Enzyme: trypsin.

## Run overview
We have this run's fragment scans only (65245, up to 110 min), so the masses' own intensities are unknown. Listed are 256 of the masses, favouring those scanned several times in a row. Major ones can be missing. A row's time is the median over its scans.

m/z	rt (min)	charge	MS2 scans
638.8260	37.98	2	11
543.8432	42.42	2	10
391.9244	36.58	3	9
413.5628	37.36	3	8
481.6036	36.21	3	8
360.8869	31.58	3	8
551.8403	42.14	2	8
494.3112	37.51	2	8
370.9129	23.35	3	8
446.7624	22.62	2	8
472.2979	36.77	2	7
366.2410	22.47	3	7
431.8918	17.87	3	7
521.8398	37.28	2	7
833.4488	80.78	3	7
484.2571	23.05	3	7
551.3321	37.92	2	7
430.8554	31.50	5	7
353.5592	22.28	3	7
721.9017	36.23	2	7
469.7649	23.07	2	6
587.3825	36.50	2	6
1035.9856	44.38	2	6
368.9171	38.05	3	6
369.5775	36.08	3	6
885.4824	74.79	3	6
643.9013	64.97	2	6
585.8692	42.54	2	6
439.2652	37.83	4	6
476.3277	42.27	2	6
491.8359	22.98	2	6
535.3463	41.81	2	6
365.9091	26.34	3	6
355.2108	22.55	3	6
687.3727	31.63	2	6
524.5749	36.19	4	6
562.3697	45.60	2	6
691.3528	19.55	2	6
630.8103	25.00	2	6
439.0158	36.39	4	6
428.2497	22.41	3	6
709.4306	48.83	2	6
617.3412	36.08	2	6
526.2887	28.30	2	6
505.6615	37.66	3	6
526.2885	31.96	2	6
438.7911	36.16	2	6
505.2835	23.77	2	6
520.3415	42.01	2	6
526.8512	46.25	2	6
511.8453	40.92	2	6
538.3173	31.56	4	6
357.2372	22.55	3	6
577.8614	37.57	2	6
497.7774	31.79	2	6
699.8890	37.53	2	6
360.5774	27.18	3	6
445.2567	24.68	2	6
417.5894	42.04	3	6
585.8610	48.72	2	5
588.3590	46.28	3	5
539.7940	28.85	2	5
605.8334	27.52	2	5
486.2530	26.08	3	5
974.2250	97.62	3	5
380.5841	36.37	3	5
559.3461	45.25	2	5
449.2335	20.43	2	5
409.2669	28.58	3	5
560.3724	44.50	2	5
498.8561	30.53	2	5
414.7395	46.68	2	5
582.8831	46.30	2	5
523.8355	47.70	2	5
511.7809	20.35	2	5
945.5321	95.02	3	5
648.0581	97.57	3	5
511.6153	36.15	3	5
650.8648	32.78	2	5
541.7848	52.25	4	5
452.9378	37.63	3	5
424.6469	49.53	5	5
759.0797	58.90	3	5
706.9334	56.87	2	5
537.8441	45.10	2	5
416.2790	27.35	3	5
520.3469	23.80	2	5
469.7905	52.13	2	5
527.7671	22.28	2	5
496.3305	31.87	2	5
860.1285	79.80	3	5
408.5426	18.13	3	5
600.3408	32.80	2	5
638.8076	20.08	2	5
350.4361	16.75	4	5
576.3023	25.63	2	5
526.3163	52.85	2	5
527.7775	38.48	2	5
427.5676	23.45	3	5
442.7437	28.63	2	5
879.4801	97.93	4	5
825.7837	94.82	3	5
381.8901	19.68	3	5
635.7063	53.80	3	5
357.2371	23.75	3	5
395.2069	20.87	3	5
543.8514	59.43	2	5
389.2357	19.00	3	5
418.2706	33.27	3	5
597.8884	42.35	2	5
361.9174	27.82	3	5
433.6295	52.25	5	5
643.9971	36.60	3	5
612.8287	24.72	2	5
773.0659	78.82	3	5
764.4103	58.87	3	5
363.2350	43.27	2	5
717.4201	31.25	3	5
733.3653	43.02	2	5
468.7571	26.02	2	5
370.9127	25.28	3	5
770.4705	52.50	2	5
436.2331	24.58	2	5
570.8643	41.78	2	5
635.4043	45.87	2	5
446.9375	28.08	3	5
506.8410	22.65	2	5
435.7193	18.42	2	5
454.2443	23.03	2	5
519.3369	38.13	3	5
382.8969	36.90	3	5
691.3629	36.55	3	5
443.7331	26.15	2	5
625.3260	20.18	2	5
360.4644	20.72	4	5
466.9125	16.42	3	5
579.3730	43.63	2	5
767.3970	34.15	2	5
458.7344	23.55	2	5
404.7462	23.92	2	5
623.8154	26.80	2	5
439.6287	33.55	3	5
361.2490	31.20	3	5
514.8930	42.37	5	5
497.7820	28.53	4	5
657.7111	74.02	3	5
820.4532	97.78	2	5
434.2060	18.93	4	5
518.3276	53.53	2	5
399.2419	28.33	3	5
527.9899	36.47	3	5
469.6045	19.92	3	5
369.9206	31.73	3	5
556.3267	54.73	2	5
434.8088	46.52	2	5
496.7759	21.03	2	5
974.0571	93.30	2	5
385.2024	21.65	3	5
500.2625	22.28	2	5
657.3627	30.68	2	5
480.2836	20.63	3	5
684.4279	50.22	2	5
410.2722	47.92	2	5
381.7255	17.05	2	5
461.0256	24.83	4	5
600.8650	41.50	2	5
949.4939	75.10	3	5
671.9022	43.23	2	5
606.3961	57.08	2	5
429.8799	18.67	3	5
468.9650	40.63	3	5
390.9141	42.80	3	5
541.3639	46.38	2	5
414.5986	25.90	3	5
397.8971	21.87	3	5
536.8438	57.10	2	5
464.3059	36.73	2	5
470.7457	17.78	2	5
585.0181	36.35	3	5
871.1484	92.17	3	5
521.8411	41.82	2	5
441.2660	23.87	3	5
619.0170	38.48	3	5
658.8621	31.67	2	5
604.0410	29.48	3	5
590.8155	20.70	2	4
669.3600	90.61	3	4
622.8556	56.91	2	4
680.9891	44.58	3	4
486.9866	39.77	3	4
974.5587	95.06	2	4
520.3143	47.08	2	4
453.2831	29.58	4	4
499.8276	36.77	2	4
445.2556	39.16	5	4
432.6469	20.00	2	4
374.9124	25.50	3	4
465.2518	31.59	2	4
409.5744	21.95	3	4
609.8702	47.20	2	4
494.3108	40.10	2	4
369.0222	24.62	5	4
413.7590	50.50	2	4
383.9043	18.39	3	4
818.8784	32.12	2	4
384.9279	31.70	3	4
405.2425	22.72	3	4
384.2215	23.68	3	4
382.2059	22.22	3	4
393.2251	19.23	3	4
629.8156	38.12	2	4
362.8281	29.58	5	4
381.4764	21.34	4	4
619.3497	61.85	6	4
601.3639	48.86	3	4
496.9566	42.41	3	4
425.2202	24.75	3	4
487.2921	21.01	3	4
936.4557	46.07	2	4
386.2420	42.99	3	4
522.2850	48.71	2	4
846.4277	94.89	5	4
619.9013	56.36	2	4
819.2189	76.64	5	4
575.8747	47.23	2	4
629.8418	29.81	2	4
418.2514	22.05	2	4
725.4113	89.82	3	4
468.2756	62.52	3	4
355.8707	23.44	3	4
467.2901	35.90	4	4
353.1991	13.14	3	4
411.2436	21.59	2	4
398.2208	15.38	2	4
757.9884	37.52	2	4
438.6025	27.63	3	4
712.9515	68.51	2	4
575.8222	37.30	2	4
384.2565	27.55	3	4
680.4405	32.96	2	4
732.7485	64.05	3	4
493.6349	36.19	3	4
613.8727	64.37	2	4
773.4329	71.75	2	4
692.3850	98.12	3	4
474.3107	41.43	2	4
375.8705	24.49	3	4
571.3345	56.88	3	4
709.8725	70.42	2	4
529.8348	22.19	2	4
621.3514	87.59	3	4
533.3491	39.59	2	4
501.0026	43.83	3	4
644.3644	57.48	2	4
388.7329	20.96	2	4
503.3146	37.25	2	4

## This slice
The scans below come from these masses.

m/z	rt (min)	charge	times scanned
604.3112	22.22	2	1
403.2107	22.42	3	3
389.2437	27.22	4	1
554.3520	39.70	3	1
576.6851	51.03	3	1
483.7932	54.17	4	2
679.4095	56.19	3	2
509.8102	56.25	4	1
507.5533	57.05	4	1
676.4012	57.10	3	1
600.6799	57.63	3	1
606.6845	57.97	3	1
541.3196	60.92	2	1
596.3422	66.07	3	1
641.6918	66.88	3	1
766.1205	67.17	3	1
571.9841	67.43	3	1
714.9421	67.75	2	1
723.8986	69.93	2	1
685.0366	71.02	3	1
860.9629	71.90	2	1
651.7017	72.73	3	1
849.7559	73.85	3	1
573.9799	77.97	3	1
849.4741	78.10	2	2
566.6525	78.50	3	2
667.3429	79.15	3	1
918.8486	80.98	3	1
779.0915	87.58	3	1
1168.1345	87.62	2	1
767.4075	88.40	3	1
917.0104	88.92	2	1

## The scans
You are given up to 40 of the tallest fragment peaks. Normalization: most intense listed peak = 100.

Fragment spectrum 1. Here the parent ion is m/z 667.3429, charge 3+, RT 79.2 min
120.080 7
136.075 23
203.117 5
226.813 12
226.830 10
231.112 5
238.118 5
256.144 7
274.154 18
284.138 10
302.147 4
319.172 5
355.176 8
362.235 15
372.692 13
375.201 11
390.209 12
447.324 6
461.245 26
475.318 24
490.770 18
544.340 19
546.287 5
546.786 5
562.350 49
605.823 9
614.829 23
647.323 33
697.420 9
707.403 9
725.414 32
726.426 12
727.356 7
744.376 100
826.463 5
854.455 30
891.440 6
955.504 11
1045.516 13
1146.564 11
Ions assigned: 120.08 [immonium F] | 136.08 [immonium Y] | 203.12 [internal T[Dehydrated]F-CO] | 231.11 [internal T[Dehydrated]F] | 256.14 [internal PW-CO] | 284.14 [internal PW] | 302.15 [y3-NH3] | 319.17 [y3] | 355.18 [internal PWA] | 362.24 [b1] | 372.69 [y7++] | 390.21 [y4] | 447.32 [a2] | 461.25 [y5] | 475.32 [b2] | 544.34 [b3-H2O] | 562.35 [b3] | 647.32 [y6] | 697.42 [a4] | 707.40 [b4-H2O] | 725.41 [b4] | 727.36 [y7-NH3] | 744.38 [y7] | 826.46 [a5] | 854.46 [b5] | 891.44 [y8] | 955.50 [b6] | 1045.52 [y10] | 1146.56 [y11]
Proposed sequence: [TMTpro]-GISYETAT[Dehydrated]FPWAASGR (confidence 85%)

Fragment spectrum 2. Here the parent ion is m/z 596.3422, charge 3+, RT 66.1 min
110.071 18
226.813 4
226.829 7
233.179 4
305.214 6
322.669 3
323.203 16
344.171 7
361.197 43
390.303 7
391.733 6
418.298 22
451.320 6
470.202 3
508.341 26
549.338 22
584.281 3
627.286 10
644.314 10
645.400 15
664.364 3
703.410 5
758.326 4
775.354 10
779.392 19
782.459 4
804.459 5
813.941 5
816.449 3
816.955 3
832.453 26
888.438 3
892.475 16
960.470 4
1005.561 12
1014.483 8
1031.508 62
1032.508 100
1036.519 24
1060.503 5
Ions assigned: 110.07 [immonium H] | 305.21 [intact tag] | 323.20 [y3++] | 390.30 [a1] | 391.73 [y4++] | 418.30 [b1] | 451.32 [y1] | 508.34 [y2] | 549.34 [b2] | 645.40 [y3] | 664.36 [b3] | 779.39 [b4] | 782.46 [y4] | 892.48 [b5] | 1005.56 [b6]
Proposed sequence: [TMTpro]-IMDDLIHHGK[TMTpro] (confidence 99%)
Likely also present: [TMTpro]-IMPGEWR, charge 2, m/z 596.83; its peaks: 361.20 [y2] | 644.31 [y5] | 703.41 [b4] | 775.35 [y6] | 832.45 [b5]

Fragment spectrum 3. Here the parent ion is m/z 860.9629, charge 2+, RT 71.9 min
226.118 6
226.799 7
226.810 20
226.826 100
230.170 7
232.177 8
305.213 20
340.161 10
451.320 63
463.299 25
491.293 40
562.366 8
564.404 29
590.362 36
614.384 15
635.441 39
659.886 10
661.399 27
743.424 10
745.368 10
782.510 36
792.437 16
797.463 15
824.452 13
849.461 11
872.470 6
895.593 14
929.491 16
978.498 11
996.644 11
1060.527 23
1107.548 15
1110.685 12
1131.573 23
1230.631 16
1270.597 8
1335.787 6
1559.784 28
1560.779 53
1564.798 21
Ions assigned: 305.21 [intact tag] | 451.32 [y1] | 463.30 [a1] | 491.29 [b1] | 562.37 [a2] | 590.36 [b2] | 614.38 [y2] | 661.40 [b3] | 743.42 [y3] | 792.44 [b4] | 849.46 [b5] | 872.47 [y4] | 929.49 [y5] | 978.50 [b6] | 1060.53 [y6] | 1107.55 [b7] | 1131.57 [y7] | 1230.63 [y8] | 1270.60 [b8]
Proposed sequence: [TMTpro]-WVAMGEEYK[TMTpro] (confidence 99%)

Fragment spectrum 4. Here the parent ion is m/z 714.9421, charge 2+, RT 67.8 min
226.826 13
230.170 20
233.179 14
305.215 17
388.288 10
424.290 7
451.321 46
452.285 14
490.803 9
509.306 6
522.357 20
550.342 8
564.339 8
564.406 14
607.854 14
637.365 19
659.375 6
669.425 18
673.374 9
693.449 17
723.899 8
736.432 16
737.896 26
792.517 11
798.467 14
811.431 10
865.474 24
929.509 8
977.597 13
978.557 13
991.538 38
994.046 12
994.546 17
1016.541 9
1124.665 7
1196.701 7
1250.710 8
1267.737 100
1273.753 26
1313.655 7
Ions assigned: 305.22 [intact tag] | 424.29 [a1] | 451.32 [y1] | 452.29 [b1] | 509.31 [b2] | 564.41 [y2] | 637.37 [b3] | 693.45 [y3] | 736.43 [b4] | 792.52 [y4] | 865.47 [b5] | 977.60 [y6] | 978.56 [b6]
Proposed sequence: [TMTpro]-FGQVELK[TMTpro] (confidence 99%)
Likely also present: [TMTpro]-GK[TMTpro]GEFSMEFAK[TMTpro], charge 3, m/z 715.07; its peaks: 522.36 [y2] | 669.43 [y3] | 798.47 [y4] | 929.51 [y5] | 1016.54 [y6]

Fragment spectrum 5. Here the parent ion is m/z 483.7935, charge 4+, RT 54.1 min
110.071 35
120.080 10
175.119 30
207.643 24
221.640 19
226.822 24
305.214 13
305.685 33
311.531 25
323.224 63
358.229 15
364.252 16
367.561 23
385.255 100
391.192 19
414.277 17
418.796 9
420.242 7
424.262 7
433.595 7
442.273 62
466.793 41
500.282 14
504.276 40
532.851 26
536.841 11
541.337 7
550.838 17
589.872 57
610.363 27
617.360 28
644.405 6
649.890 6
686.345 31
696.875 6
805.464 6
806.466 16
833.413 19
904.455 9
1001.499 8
Ions assigned: 110.07 [immonium H] | 175.12 [y1] | 305.21 [intact tag] | 391.19 [y3] | 418.80 [b2++] | 504.28 [y4] | 532.85 [b4++] | 589.87 [b5++] | 617.36 [y5] | 649.89 [b6-NH3++]
Proposed sequence: [TMTpro]-VK[TMTpro]LDNHLISER (confidence 99%)

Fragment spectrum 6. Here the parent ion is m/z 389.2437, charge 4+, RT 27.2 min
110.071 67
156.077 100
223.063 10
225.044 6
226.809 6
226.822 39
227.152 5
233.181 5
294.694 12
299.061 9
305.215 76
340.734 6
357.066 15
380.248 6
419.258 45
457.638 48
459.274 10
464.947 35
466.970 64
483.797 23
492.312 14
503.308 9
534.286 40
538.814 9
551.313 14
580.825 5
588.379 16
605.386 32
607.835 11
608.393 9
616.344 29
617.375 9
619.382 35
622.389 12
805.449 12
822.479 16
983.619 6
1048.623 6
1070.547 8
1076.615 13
Ions assigned: none
Proposed sequence: no reliable match

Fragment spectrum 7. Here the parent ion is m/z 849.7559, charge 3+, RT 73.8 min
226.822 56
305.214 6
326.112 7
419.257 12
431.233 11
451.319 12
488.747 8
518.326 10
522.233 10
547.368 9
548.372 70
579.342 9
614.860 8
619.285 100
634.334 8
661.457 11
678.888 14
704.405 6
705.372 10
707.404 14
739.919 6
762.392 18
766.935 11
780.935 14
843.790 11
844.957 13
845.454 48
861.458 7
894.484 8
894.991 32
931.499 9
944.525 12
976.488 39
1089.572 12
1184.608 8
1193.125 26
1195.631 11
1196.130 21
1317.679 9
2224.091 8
Ions assigned: 305.21 [intact tag] | 326.11 [y2] | 522.23 [y4] | 619.29 [y5] | 634.33 [b3] | 705.37 [b4] | 762.39 [b5] | 861.46 [b6] | 976.49 [b7] | 1089.57 [b8] | 1317.68 [b10]
Proposed sequence: [TMTpro]-AEEAGVDLVEISPNAEPPVC[Trioxidation]R (confidence 85%)

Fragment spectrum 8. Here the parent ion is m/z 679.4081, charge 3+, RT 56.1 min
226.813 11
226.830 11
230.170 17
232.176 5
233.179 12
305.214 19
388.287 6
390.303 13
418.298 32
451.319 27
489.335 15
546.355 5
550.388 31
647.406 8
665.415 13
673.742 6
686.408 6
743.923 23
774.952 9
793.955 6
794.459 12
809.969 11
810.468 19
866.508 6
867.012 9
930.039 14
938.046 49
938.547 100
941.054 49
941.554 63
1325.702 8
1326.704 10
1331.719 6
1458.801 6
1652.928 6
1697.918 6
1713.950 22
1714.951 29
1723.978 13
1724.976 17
Ions assigned: 305.21 [intact tag] | 390.30 [a1] | 418.30 [b1] | 451.32 [y1] | 489.34 [b2] | 546.36 [b3] | 550.39 [y2] | 647.41 [b4] | 665.42 [y3] | 673.74 [p-NH3+++] | 686.41 [b7++] | 743.92 [b8++] | 794.46 [y4] | 809.97 [y9++] | 810.47 [b5]
Proposed sequence: [TMTpro]-LAGTYK[TMTpro]EDVK[TMTpro] (confidence 99%)

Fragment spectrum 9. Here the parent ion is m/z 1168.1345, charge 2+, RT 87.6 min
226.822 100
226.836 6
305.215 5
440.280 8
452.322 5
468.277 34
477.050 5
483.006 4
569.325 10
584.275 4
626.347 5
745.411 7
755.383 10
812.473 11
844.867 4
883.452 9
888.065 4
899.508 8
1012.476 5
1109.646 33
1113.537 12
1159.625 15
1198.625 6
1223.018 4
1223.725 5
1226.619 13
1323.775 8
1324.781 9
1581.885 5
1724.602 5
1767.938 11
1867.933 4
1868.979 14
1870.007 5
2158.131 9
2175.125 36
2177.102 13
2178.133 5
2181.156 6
Ions assigned: 305.22 [intact tag] | 440.28 [a1] | 468.28 [b1] | 569.33 [b2] | 626.35 [b3] | 755.38 [b4] | 812.47 [y6] | 883.45 [b5] | 899.51 [y7] | 1109.65 [y9] | 1113.54 [b7] | 1159.63 [p-NH3++] | 1198.63 [a8] | 1226.62 [b8] | 1323.78 [y11] | 1324.78 [y11 isotope]
Proposed sequence: [TMTpro]-YTGEQETLPLSPQWILR (confidence 99%)

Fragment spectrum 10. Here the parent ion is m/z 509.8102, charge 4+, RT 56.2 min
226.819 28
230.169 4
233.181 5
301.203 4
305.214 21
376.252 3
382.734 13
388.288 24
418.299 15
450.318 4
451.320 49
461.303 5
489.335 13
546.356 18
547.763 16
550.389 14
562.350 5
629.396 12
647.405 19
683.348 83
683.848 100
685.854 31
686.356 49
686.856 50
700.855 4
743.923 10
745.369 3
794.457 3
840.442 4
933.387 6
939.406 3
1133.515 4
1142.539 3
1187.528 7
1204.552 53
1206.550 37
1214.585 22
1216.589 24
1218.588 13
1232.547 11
The same neutral mass as scan 8, in a different charge state and at about the same time. The peaks in common include that scan's b1, b2, b3, b4, b8++, y1, y2 and y4.
Ions assigned: 305.21 [intact tag] | 418.30 [b1] | 451.32 [y1] | 489.34 [b2] | 546.36 [b3] | 550.39 [y2] | 629.40 [b4-H2O] | 647.41 [b4] | 743.92 [b8++] | 794.46 [y4]
Proposed sequence: [TMTpro]-LAGTYK[TMTpro]EDVK[TMTpro] (confidence 99%)

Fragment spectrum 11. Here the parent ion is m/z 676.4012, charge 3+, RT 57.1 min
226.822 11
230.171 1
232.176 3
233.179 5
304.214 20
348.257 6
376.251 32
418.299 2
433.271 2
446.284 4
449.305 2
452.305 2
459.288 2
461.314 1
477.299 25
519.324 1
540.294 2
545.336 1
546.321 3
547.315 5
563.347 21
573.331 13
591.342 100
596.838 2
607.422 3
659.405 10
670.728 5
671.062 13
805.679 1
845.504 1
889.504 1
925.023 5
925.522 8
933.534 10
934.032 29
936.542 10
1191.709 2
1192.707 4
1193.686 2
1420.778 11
Ions assigned: 304.21 [y2++] | 461.31 [b1] | 540.29 [b7++] | 596.84 [b8++] | 607.42 [y2] | 670.73 [p-NH3+++] | 671.06 [p-NH3+++ isotope] | 1420.78 [b10]
Proposed sequence: [TMTpro]-RIESSMAIIDK[TMTpro]R (confidence 90%)

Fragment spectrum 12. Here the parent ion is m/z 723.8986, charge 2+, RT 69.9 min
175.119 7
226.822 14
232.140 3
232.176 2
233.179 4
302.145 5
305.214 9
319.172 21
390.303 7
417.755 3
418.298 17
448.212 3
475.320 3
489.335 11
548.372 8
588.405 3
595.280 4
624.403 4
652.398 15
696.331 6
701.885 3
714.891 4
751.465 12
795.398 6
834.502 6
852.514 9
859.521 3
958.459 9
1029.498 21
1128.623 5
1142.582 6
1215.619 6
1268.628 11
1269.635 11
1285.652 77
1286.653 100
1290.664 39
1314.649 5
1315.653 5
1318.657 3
Ions assigned: 175.12 [y1] | 232.14 [y2] | 302.15 [y3-NH3] | 305.21 [intact tag] | 319.17 [y3] | 390.30 [a1] | 418.30 [b1] | 448.21 [y4] | 489.34 [b2] | 595.28 [y5] | 624.40 [a3] | 652.40 [b3] | 696.33 [y6] | 714.89 [p-H2O++] | 751.47 [b4] | 795.40 [y7] | 834.50 [b5-H2O] | 852.51 [b5] | 958.46 [y8] | 1029.50 [y9] | 1128.62 [b7]
Proposed sequence: [TMTpro]-LAYVTFESGR (confidence 99%)

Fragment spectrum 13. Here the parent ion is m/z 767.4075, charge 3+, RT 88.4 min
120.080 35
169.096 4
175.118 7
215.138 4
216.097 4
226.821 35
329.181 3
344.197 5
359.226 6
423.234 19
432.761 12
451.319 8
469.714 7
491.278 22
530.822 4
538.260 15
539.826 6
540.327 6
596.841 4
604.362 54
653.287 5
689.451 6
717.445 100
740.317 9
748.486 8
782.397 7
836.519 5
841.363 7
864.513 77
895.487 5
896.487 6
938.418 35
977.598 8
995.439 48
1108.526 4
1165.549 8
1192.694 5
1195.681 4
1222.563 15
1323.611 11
Ions assigned: 120.08 [immonium F] | 175.12 [y1] | 215.14 [internal IT] | 216.10 [internal TGG] | 329.18 [internal ITGG] | 423.23 [y3] | 469.71 [y8++] | 491.28 [b2] | 538.26 [y4] | 604.36 [b3] | 653.29 [y5] | 689.45 [a4] | 717.45 [b4] | 740.32 [y6] | 836.52 [a5] | 841.36 [y7] | 864.51 [b5] | 938.42 [y8] | 977.60 [b6] | 995.44 [y9] | 1108.53 [y10] | 1165.55 [y11] | 1192.69 [b9] | 1222.56 [y12] | 1323.61 [y13]
Proposed sequence: [TMTpro]-ADLIFITGGLGPTSDDFTR (confidence 50%); [TMTpro]-ADLLFITGGLGPTSDDFTR (confidence 50%)
The I/L forms fit the peaks equally well.

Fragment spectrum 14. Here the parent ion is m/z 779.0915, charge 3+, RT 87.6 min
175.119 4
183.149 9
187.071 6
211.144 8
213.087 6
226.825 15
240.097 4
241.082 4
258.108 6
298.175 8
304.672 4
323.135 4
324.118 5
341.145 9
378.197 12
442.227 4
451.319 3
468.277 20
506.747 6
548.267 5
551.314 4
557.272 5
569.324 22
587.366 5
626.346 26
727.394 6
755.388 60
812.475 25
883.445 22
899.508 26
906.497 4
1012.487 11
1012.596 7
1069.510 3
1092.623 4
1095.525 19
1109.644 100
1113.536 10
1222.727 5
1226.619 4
Same neutral mass as scan 9, in a different charge state and at about the same time. Shared peaks include scan 9's b3, b4, b5, b7, b8, y6, y7 and y9.
Ions assigned: 175.12 [y1] | 183.15 [internal LP-CO] | 187.07 [internal GE] | 211.14 [internal LP] | 240.10 [internal EQ-H2O] | 258.11 [internal EQ] | 298.18 [internal PLS] | 468.28 [b1] | 551.31 [b2-H2O] | 569.32 [b2] | 587.37 [y4] | 626.35 [b3] | 727.39 [a4] | 755.39 [b4] | 812.48 [y6] | 883.45 [b5] | 899.51 [y7] | 1012.49 [b6] | 1012.60 [y8] | 1092.62 [y9-NH3] | 1095.53 [b7-H2O] | 1109.64 [y9] | 1113.54 [b7] | 1222.73 [y10] | 1226.62 [b8]
Proposed sequence: [TMTpro]-YTGEQETLPLSPQWILR (confidence 99%)

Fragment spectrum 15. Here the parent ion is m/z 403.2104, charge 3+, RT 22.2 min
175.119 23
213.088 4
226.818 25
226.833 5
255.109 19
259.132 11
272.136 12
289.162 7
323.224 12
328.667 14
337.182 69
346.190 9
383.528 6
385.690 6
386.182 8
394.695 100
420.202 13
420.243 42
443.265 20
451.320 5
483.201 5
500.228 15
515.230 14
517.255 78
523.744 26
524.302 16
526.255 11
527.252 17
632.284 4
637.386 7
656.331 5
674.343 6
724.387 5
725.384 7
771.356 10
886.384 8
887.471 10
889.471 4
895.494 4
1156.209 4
Ions assigned: 175.12 [y1] | 259.13 [y4++] | 272.14 [y2-NH3] | 289.16 [y2] | 328.67 [y5-NH3++] | 337.18 [y5++] | 346.19 [b3++] | 385.69 [y6-H2O++] | 386.18 [y6-NH3++] | 394.70 [y6++] | 420.20 [y3] | 420.24 [b1] | 500.23 [y4-NH3] | 517.26 [y4] | 656.33 [y5-NH3] | 674.34 [b3-NH3] | 771.36 [y6-NH3]
Proposed sequence: [TMTpro]-DDRPMNR (confidence 99%)

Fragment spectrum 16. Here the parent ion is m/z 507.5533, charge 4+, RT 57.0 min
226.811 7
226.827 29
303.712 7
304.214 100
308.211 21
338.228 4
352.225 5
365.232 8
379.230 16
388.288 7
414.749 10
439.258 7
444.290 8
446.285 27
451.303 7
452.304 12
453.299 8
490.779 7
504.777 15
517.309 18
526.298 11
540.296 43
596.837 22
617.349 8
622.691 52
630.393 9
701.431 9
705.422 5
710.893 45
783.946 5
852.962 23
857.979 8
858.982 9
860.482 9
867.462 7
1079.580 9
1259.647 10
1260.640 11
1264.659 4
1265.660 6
Same neutral mass as scan 11, in a different charge state and at about the same time. The peaks in common include that scan's b7++, b8++ and y2++.
Ions assigned: 304.21 [y2++] | 352.23 [b3++] | 439.26 [b5++] | 504.78 [b6++] | 540.30 [b7++] | 596.84 [b8++] | 705.42 [y3-NH3] | 710.89 [b10++] | 783.95 [y11++] | 860.48 [b5-NH3] | 1079.58 [b7]
Proposed sequence: [TMTpro]-RIESSMAIIDK[TMTpro]R (confidence 99%)

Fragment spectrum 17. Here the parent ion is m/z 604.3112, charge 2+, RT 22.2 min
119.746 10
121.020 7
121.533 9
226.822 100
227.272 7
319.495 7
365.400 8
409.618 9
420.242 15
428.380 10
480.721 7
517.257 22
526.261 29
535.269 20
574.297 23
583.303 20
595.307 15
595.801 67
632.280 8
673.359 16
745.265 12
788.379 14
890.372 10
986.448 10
Ions assigned: 420.24 [b1] | 517.26 [y4] | 535.27 [b2] | 595.31 [p-H2O++] | 595.80 [p-NH3++] | 673.36 [y5] | 788.38 [y6]
Proposed sequence: [TMTpro]-DDRPMNR (confidence 90%)

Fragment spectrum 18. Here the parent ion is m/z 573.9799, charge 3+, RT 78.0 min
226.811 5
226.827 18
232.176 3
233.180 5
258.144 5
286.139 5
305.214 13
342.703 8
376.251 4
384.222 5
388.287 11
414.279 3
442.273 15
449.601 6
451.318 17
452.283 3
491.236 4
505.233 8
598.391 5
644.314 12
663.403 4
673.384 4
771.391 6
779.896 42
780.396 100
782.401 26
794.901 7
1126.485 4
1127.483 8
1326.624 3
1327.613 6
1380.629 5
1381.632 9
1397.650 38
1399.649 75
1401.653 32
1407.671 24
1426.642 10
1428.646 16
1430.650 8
Ions assigned: none
Proposed sequence: no confident match

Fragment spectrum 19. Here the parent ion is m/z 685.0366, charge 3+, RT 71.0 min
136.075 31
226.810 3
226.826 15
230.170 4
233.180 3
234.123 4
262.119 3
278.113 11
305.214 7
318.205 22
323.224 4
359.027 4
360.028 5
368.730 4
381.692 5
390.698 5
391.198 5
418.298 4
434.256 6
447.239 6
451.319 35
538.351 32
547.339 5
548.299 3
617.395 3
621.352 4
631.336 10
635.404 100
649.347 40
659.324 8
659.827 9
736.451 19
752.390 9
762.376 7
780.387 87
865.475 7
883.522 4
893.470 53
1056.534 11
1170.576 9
Ions assigned: 136.08 [immonium Y] | 234.12 [internal NF-CO] | 262.12 [internal NF] | 278.11 [internal YN] | 305.21 [intact tag] | 318.21 [y3++] | 368.73 [y4++] | 391.20 [internal IYN] | 434.26 [b1] | 451.32 [y1] | 538.35 [y2] | 548.30 [b3] | 617.40 [y3-H2O] | 621.35 [a4] | 631.34 [b4-H2O] | 635.40 [y3] | 649.35 [b4] | 736.45 [y4] | 752.39 [a5] | 762.38 [b5-H2O] | 780.39 [b5] | 865.48 [a6] | 883.52 [y5] | 893.47 [b6] | 1056.53 [b7] | 1170.58 [b8]
Proposed sequence: [TMTpro]-EGGTMIYNFTPSK[TMTpro] (confidence 99%)

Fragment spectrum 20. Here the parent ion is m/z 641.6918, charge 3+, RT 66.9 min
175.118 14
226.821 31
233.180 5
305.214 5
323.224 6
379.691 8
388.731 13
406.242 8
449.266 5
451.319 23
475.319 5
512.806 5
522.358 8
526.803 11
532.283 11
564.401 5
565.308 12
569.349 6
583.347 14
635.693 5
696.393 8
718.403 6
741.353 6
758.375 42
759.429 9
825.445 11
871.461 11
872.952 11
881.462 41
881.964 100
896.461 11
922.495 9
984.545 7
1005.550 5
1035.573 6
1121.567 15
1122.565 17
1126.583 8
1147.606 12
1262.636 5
Ions assigned: 175.12 [y1] | 305.21 [intact tag] | 379.69 [y7++] | 388.73 [b4++] | 526.80 [b6++] | 532.28 [y5] | 565.31 [y10-H2O++] | 583.35 [b7++] | 635.69 [p-H2O+++] | 696.39 [b9++] | 741.35 [y7-NH3] | 758.38 [y7] | 759.43 [b4-NH3] | 825.45 [b12++] | 871.46 [y8] | 922.50 [b5-NH3] | 984.55 [y9] | 1035.57 [b6-NH3] | 1147.61 [y10] | 1262.64 [y11]
Proposed sequence: [TMTpro]-SLRDYLLPENSGVR (confidence 99%)

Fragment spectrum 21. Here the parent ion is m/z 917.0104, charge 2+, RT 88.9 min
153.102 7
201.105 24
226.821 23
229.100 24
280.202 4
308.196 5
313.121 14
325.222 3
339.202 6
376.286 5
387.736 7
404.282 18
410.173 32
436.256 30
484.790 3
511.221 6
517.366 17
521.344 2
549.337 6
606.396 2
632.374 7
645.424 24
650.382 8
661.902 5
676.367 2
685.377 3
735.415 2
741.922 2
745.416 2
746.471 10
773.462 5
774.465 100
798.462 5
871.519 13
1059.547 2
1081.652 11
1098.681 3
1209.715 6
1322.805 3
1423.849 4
Ions assigned: 201.11 [internal PM-CO] | 229.10 [internal PM] | 308.20 [internal PPL] | 313.12 [y2] | 339.20 [internal PLQ] | 376.29 [a1] | 404.28 [b1] | 410.17 [y3] | 436.26 [internal PPLQ] | 511.22 [y4] | 517.37 [b2] | 549.34 [internal PPLQL] | 645.42 [b3] | 650.38 [internal PPLQLT] | 746.47 [a4] | 774.47 [b4] | 871.52 [b5] | 1059.55 [y9] | 1081.65 [b7] | 1209.72 [b8] | 1322.81 [b9] | 1423.85 [b10]
Proposed sequence: [TMTpro]-VLQEPPLQLTPMY (confidence 99%)

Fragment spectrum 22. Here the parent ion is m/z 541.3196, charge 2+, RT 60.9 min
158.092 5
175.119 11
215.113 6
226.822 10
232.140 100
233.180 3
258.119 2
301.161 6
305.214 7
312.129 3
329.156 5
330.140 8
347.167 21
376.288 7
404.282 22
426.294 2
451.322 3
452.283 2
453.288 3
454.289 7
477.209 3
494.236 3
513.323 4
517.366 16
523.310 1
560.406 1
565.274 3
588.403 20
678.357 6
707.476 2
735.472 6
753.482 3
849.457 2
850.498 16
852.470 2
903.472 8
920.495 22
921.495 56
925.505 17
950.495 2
Ions assigned: 158.09 [y1-NH3] | 175.12 [y1] | 215.11 [y2-NH3] | 232.14 [y2] | 305.21 [intact tag] | 329.16 [y3-H2O] | 330.14 [y3-NH3] | 347.17 [y3] | 376.29 [a1] | 404.28 [b1] | 477.21 [y4-NH3] | 494.24 [y4] | 517.37 [b2] | 560.41 [a3] | 565.27 [y5] | 588.40 [b3] | 678.36 [y6] | 707.48 [a4] | 735.47 [b4] | 850.50 [b5]
Proposed sequence: [TMTpro]-VIAFN[Deamidated]GR (confidence 99%)

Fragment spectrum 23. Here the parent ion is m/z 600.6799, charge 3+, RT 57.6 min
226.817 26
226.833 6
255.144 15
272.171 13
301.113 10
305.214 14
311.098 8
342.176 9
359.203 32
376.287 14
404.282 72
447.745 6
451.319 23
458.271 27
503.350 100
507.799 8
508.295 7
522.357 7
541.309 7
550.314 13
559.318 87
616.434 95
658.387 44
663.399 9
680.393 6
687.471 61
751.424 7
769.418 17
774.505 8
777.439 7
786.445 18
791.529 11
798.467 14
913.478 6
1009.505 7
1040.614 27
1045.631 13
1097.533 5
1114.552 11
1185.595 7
Ions assigned: 255.14 [y2-NH3] | 272.17 [y2] | 305.21 [intact tag] | 342.18 [y3-NH3] | 359.20 [y3] | 376.29 [a1] | 404.28 [b1] | 447.75 [y9-H2O++] | 458.27 [y4] | 503.35 [b2] | 541.31 [y5-H2O] | 559.32 [y5] | 616.43 [b3] | 658.39 [y6] | 687.47 [b4] | 769.42 [y7-NH3] | 774.51 [b5] | 786.45 [y7] | 1009.51 [y10-NH3]
Proposed sequence: [TMTpro]-VVLASNGS[Dehydrated]QVTVSPR (confidence 80%)

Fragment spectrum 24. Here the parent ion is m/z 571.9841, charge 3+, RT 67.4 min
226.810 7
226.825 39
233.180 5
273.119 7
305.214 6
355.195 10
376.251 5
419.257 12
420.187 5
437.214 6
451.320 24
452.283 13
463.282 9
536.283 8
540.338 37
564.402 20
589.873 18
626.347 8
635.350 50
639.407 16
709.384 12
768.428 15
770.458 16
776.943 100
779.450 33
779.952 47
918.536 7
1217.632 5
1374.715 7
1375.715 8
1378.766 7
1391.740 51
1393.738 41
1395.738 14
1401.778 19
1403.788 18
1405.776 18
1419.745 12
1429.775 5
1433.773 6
Ions assigned: 305.21 [intact tag] | 376.25 [b1] | 451.32 [y1] | 463.28 [b2] | 564.40 [y2] | 626.35 [b3] | 709.38 [b4-H2O]
Proposed sequence: [TMTpro]-ASYTM[Oxidation]EFLK[TMTpro] (confidence 90%)

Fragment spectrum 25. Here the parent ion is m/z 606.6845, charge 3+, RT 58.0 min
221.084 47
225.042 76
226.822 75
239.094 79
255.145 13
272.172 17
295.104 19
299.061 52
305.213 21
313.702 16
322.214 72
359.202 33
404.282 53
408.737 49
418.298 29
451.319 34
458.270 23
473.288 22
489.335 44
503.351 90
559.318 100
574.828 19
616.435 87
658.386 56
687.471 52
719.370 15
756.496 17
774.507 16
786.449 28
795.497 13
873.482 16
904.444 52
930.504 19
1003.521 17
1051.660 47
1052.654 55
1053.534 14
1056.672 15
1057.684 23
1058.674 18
Ions assigned: 255.15 [y2-NH3] | 272.17 [y2] | 305.21 [intact tag] | 359.20 [y3] | 404.28 [b1] | 458.27 [y4] | 503.35 [b2] | 559.32 [y5] | 616.44 [b3] | 658.39 [y6] | 687.47 [b4] | 756.50 [b5-H2O] | 774.51 [b5] | 786.45 [y7] | 873.48 [y8] | 930.50 [y9]
Proposed sequence: [TMTpro]-VVLASNGSQVTVSPR (confidence 99%)

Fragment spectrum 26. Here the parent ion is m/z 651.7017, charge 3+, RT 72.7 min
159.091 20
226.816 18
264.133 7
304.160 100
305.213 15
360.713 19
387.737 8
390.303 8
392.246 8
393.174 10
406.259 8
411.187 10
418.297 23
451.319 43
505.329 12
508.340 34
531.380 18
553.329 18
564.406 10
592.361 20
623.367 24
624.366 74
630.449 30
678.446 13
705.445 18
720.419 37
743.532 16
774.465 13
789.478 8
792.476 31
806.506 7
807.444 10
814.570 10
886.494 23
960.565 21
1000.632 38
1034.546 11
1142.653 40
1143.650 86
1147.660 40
Ions assigned: 159.09 [immonium W] | 305.21 [intact tag] | 360.71 [y4++] | 392.25 [b1] | 451.32 [y1] | 505.33 [b2] | 508.34 [y2] | 592.36 [b3] | 623.37 [y3] | 705.45 [b4] | 720.42 [y4] | 774.47 [b5-H2O] | 792.48 [b5] | 807.44 [y5] | 960.57 [b7]
Proposed sequence: [TMTpro]-SISISPAWSPDGK[TMTpro] (confidence 99%)
Likely also present: [TMTpro]-ILVIAADER, charge 2, m/z 652.40; its peaks: 304.16 [y2] | 531.38 [b2] | 630.45 [b3] | 743.53 [b4] | 814.57 [b5] | 886.49 [y8] | 1000.63 [b7]

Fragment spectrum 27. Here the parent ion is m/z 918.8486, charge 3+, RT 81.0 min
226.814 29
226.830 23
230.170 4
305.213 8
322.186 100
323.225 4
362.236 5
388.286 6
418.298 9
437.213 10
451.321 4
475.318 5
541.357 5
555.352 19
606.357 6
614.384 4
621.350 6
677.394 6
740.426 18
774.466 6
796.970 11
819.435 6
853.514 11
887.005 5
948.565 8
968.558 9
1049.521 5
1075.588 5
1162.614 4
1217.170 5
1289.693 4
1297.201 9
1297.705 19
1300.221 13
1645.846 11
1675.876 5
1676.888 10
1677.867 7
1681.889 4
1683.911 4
Ions assigned: 305.21 [intact tag] | 322.19 [y2] | 362.24 [b1] | 437.21 [y3] | 475.32 [b2] | 555.35 [b5++] | 606.36 [b3] | 677.39 [b4] | 740.43 [b9++] | 796.97 [b10++] | 819.44 [y7] | 853.51 [b11++] | 968.56 [b13++] | 1049.52 [y9] | 1162.61 [y10] | 1217.17 [b18++] | 1645.85 [y15]
Proposed sequence: [TMTpro]-GLMAK[TMTpro]PSGEIIETPITAN[Deamidated]FR (confidence 99%)

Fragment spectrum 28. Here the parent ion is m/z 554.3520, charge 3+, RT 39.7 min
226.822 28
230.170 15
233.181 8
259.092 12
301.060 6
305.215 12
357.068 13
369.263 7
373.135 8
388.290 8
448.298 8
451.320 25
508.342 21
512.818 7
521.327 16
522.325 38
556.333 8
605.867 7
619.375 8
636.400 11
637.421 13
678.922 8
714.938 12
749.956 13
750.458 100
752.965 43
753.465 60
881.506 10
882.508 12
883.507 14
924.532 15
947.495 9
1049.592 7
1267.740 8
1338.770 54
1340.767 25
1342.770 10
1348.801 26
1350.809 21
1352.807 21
Ions assigned: 305.22 [intact tag] | 369.26 [b1++] | 448.30 [b3++] | 451.32 [y1] | 512.82 [b4++] | 556.33 [b5++] | 605.87 [b6++] | 637.42 [y3] | 924.53 [y6]
Proposed sequence: [TMTpro]-K[TMTpro]SAESVK[TMTpro] (confidence 90%)

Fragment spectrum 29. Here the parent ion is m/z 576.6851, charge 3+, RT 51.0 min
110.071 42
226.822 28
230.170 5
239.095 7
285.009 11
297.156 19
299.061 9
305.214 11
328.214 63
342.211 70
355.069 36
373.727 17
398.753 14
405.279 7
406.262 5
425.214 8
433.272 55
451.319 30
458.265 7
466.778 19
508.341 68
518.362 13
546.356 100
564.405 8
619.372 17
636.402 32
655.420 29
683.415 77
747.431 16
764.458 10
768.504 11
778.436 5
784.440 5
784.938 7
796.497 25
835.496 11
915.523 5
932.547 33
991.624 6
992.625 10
Ions assigned: 110.07 [immonium H] | 297.16 [internal PAQ] | 305.21 [intact tag] | 342.21 [b3++] | 398.75 [b4++] | 405.28 [a1] | 425.21 [internal PAQQ] | 433.27 [b1] | 451.32 [y1] | 458.27 [y6-NH3++] | 466.78 [y6++] | 508.34 [y2] | 518.36 [a2] | 546.36 [b2] | 619.37 [y3-NH3] | 636.40 [y3] | 655.42 [a3] | 683.42 [b3] | 747.43 [y4-NH3] | 764.46 [y4] | 768.50 [a4] | 796.50 [b4] | 835.50 [y5] | 915.52 [y6-NH3] | 932.55 [y6]
Proposed sequence: [TMTpro]-QLHLPAQQGK[TMTpro] (confidence 99%)

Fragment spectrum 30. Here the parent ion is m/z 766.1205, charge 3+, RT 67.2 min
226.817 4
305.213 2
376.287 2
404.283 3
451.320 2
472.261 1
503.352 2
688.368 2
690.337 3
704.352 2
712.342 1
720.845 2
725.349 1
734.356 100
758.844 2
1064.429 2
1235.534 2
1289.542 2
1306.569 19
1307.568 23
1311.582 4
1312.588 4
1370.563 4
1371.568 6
Ions assigned: 305.21 [intact tag] | 451.32 [y1]
Proposed sequence: [TMTpro]-DK[TMTpro]PWAPTGIDGVK[TMTpro] (confidence 60%)

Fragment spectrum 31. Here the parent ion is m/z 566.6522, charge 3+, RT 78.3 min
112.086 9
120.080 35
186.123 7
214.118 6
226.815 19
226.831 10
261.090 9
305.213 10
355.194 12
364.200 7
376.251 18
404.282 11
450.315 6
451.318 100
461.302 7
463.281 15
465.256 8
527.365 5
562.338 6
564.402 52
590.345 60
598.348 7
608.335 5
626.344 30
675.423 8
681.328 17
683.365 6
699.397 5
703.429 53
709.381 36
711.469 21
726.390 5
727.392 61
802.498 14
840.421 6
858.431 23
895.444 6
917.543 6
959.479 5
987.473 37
Relative to scan 24, this peptide measures about 16.00 Da lighter. Recurring here: scan 24's b1, b2, b3, y1 and y2.
Ions assigned: 120.08 [immonium F] | 261.09 [internal ME] | 305.21 [intact tag] | 376.25 [b1] | 451.32 [y1] | 463.28 [b2] | 564.40 [y2] | 598.35 [a3] | 608.34 [b3-H2O] | 626.34 [b3] | 699.40 [a4] | 709.38 [b4-H2O] | 711.47 [y3] | 727.39 [b4] | 840.42 [b5-H2O] | 858.43 [b5] | 959.48 [a6] | 987.47 [b6]
Proposed sequence: [TMTpro]-ASYTMEFLK[TMTpro] (confidence 99%)

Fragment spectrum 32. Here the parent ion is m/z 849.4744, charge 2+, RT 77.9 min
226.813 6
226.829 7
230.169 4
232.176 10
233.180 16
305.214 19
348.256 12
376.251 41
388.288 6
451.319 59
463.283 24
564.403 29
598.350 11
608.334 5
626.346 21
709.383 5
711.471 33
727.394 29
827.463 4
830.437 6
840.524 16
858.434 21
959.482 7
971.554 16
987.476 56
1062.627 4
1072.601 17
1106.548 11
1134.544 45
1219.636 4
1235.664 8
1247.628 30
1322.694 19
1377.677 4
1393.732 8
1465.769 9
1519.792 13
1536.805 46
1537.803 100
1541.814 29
Same neutral mass as scan 31, in a different charge state and at about the same time. Recurring here: that scan's b2, b3, b4, b5, b6, y1, y2 and y3.
Ions assigned: 305.21 [intact tag] | 348.26 [a1] | 376.25 [b1] | 451.32 [y1] | 463.28 [b2] | 564.40 [y2] | 598.35 [a3] | 608.33 [b3-H2O] | 626.35 [b3] | 709.38 [b4-H2O] | 711.47 [y3] | 727.39 [b4] | 830.44 [a5] | 858.43 [b5] | 959.48 [a6] | 971.55 [y5] | 987.48 [b6] | 1072.60 [y6] | 1106.55 [a7] | 1134.54 [b7] | 1219.64 [a8] | 1235.66 [y7] | 1247.63 [b8] | 1322.69 [y8]
Proposed sequence: [TMTpro]-ASYTMEFLK[TMTpro] (confidence 99%)

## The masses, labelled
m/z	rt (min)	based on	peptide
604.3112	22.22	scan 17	[TMTpro]-DDRPMNR
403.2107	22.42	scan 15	[TMTpro]-DDRPMNR
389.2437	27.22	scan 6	not assigned
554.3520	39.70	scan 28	[TMTpro]-K[TMTpro]SAESVK[TMTpro]
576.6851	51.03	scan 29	[TMTpro]-QLHLPAQQGK[TMTpro]
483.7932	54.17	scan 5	[TMTpro]-VK[TMTpro]LDNHLISER
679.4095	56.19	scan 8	[TMTpro]-LAGTYK[TMTpro]EDVK[TMTpro]
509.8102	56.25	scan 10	[TMTpro]-LAGTYK[TMTpro]EDVK[TMTpro]
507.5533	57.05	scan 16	[TMTpro]-RIESSMAIIDK[TMTpro]R
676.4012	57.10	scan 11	[TMTpro]-RIESSMAIIDK[TMTpro]R
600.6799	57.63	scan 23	[TMTpro]-VVLASNGS[Dehydrated]QVTVSPR (uncertain)
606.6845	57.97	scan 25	[TMTpro]-VVLASNGSQVTVSPR
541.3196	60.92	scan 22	[TMTpro]-VIAFN[Deamidated]GR
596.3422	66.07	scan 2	[TMTpro]-IMDDLIHHGK[TMTpro]
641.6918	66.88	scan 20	[TMTpro]-SLRDYLLPENSGVR
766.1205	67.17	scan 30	[TMTpro]-DK[TMTpro]PWAPTGIDGVK[TMTpro] (uncertain)
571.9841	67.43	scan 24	[TMTpro]-ASYTM[Oxidation]EFLK[TMTpro]
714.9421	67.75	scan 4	[TMTpro]-FGQVELK[TMTpro]
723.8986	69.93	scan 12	[TMTpro]-LAYVTFESGR
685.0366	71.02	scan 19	[TMTpro]-EGGTMIYNFTPSK[TMTpro]
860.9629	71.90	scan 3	[TMTpro]-WVAMGEEYK[TMTpro]
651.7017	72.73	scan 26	[TMTpro]-SISISPAWSPDGK[TMTpro]
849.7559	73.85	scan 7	[TMTpro]-AEEAGVDLVEISPNAEPPVC[Trioxidation]R
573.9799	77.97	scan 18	not assigned
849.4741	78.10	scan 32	[TMTpro]-ASYTMEFLK[TMTpro]
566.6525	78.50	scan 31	[TMTpro]-ASYTMEFLK[TMTpro]
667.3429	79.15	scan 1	[TMTpro]-GISYETAT[Dehydrated]FPWAASGR
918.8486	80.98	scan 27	[TMTpro]-GLMAK[TMTpro]PSGEIIETPITAN[Deamidated]FR
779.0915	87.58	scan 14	[TMTpro]-YTGEQETLPLSPQWILR
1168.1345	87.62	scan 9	[TMTpro]-YTGEQETLPLSPQWILR
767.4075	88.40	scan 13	[TMTpro]-ADLIFITGGLGPTSDDFTR (I or L uncertain)
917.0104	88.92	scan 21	[TMTpro]-VLQEPPLQLTPMY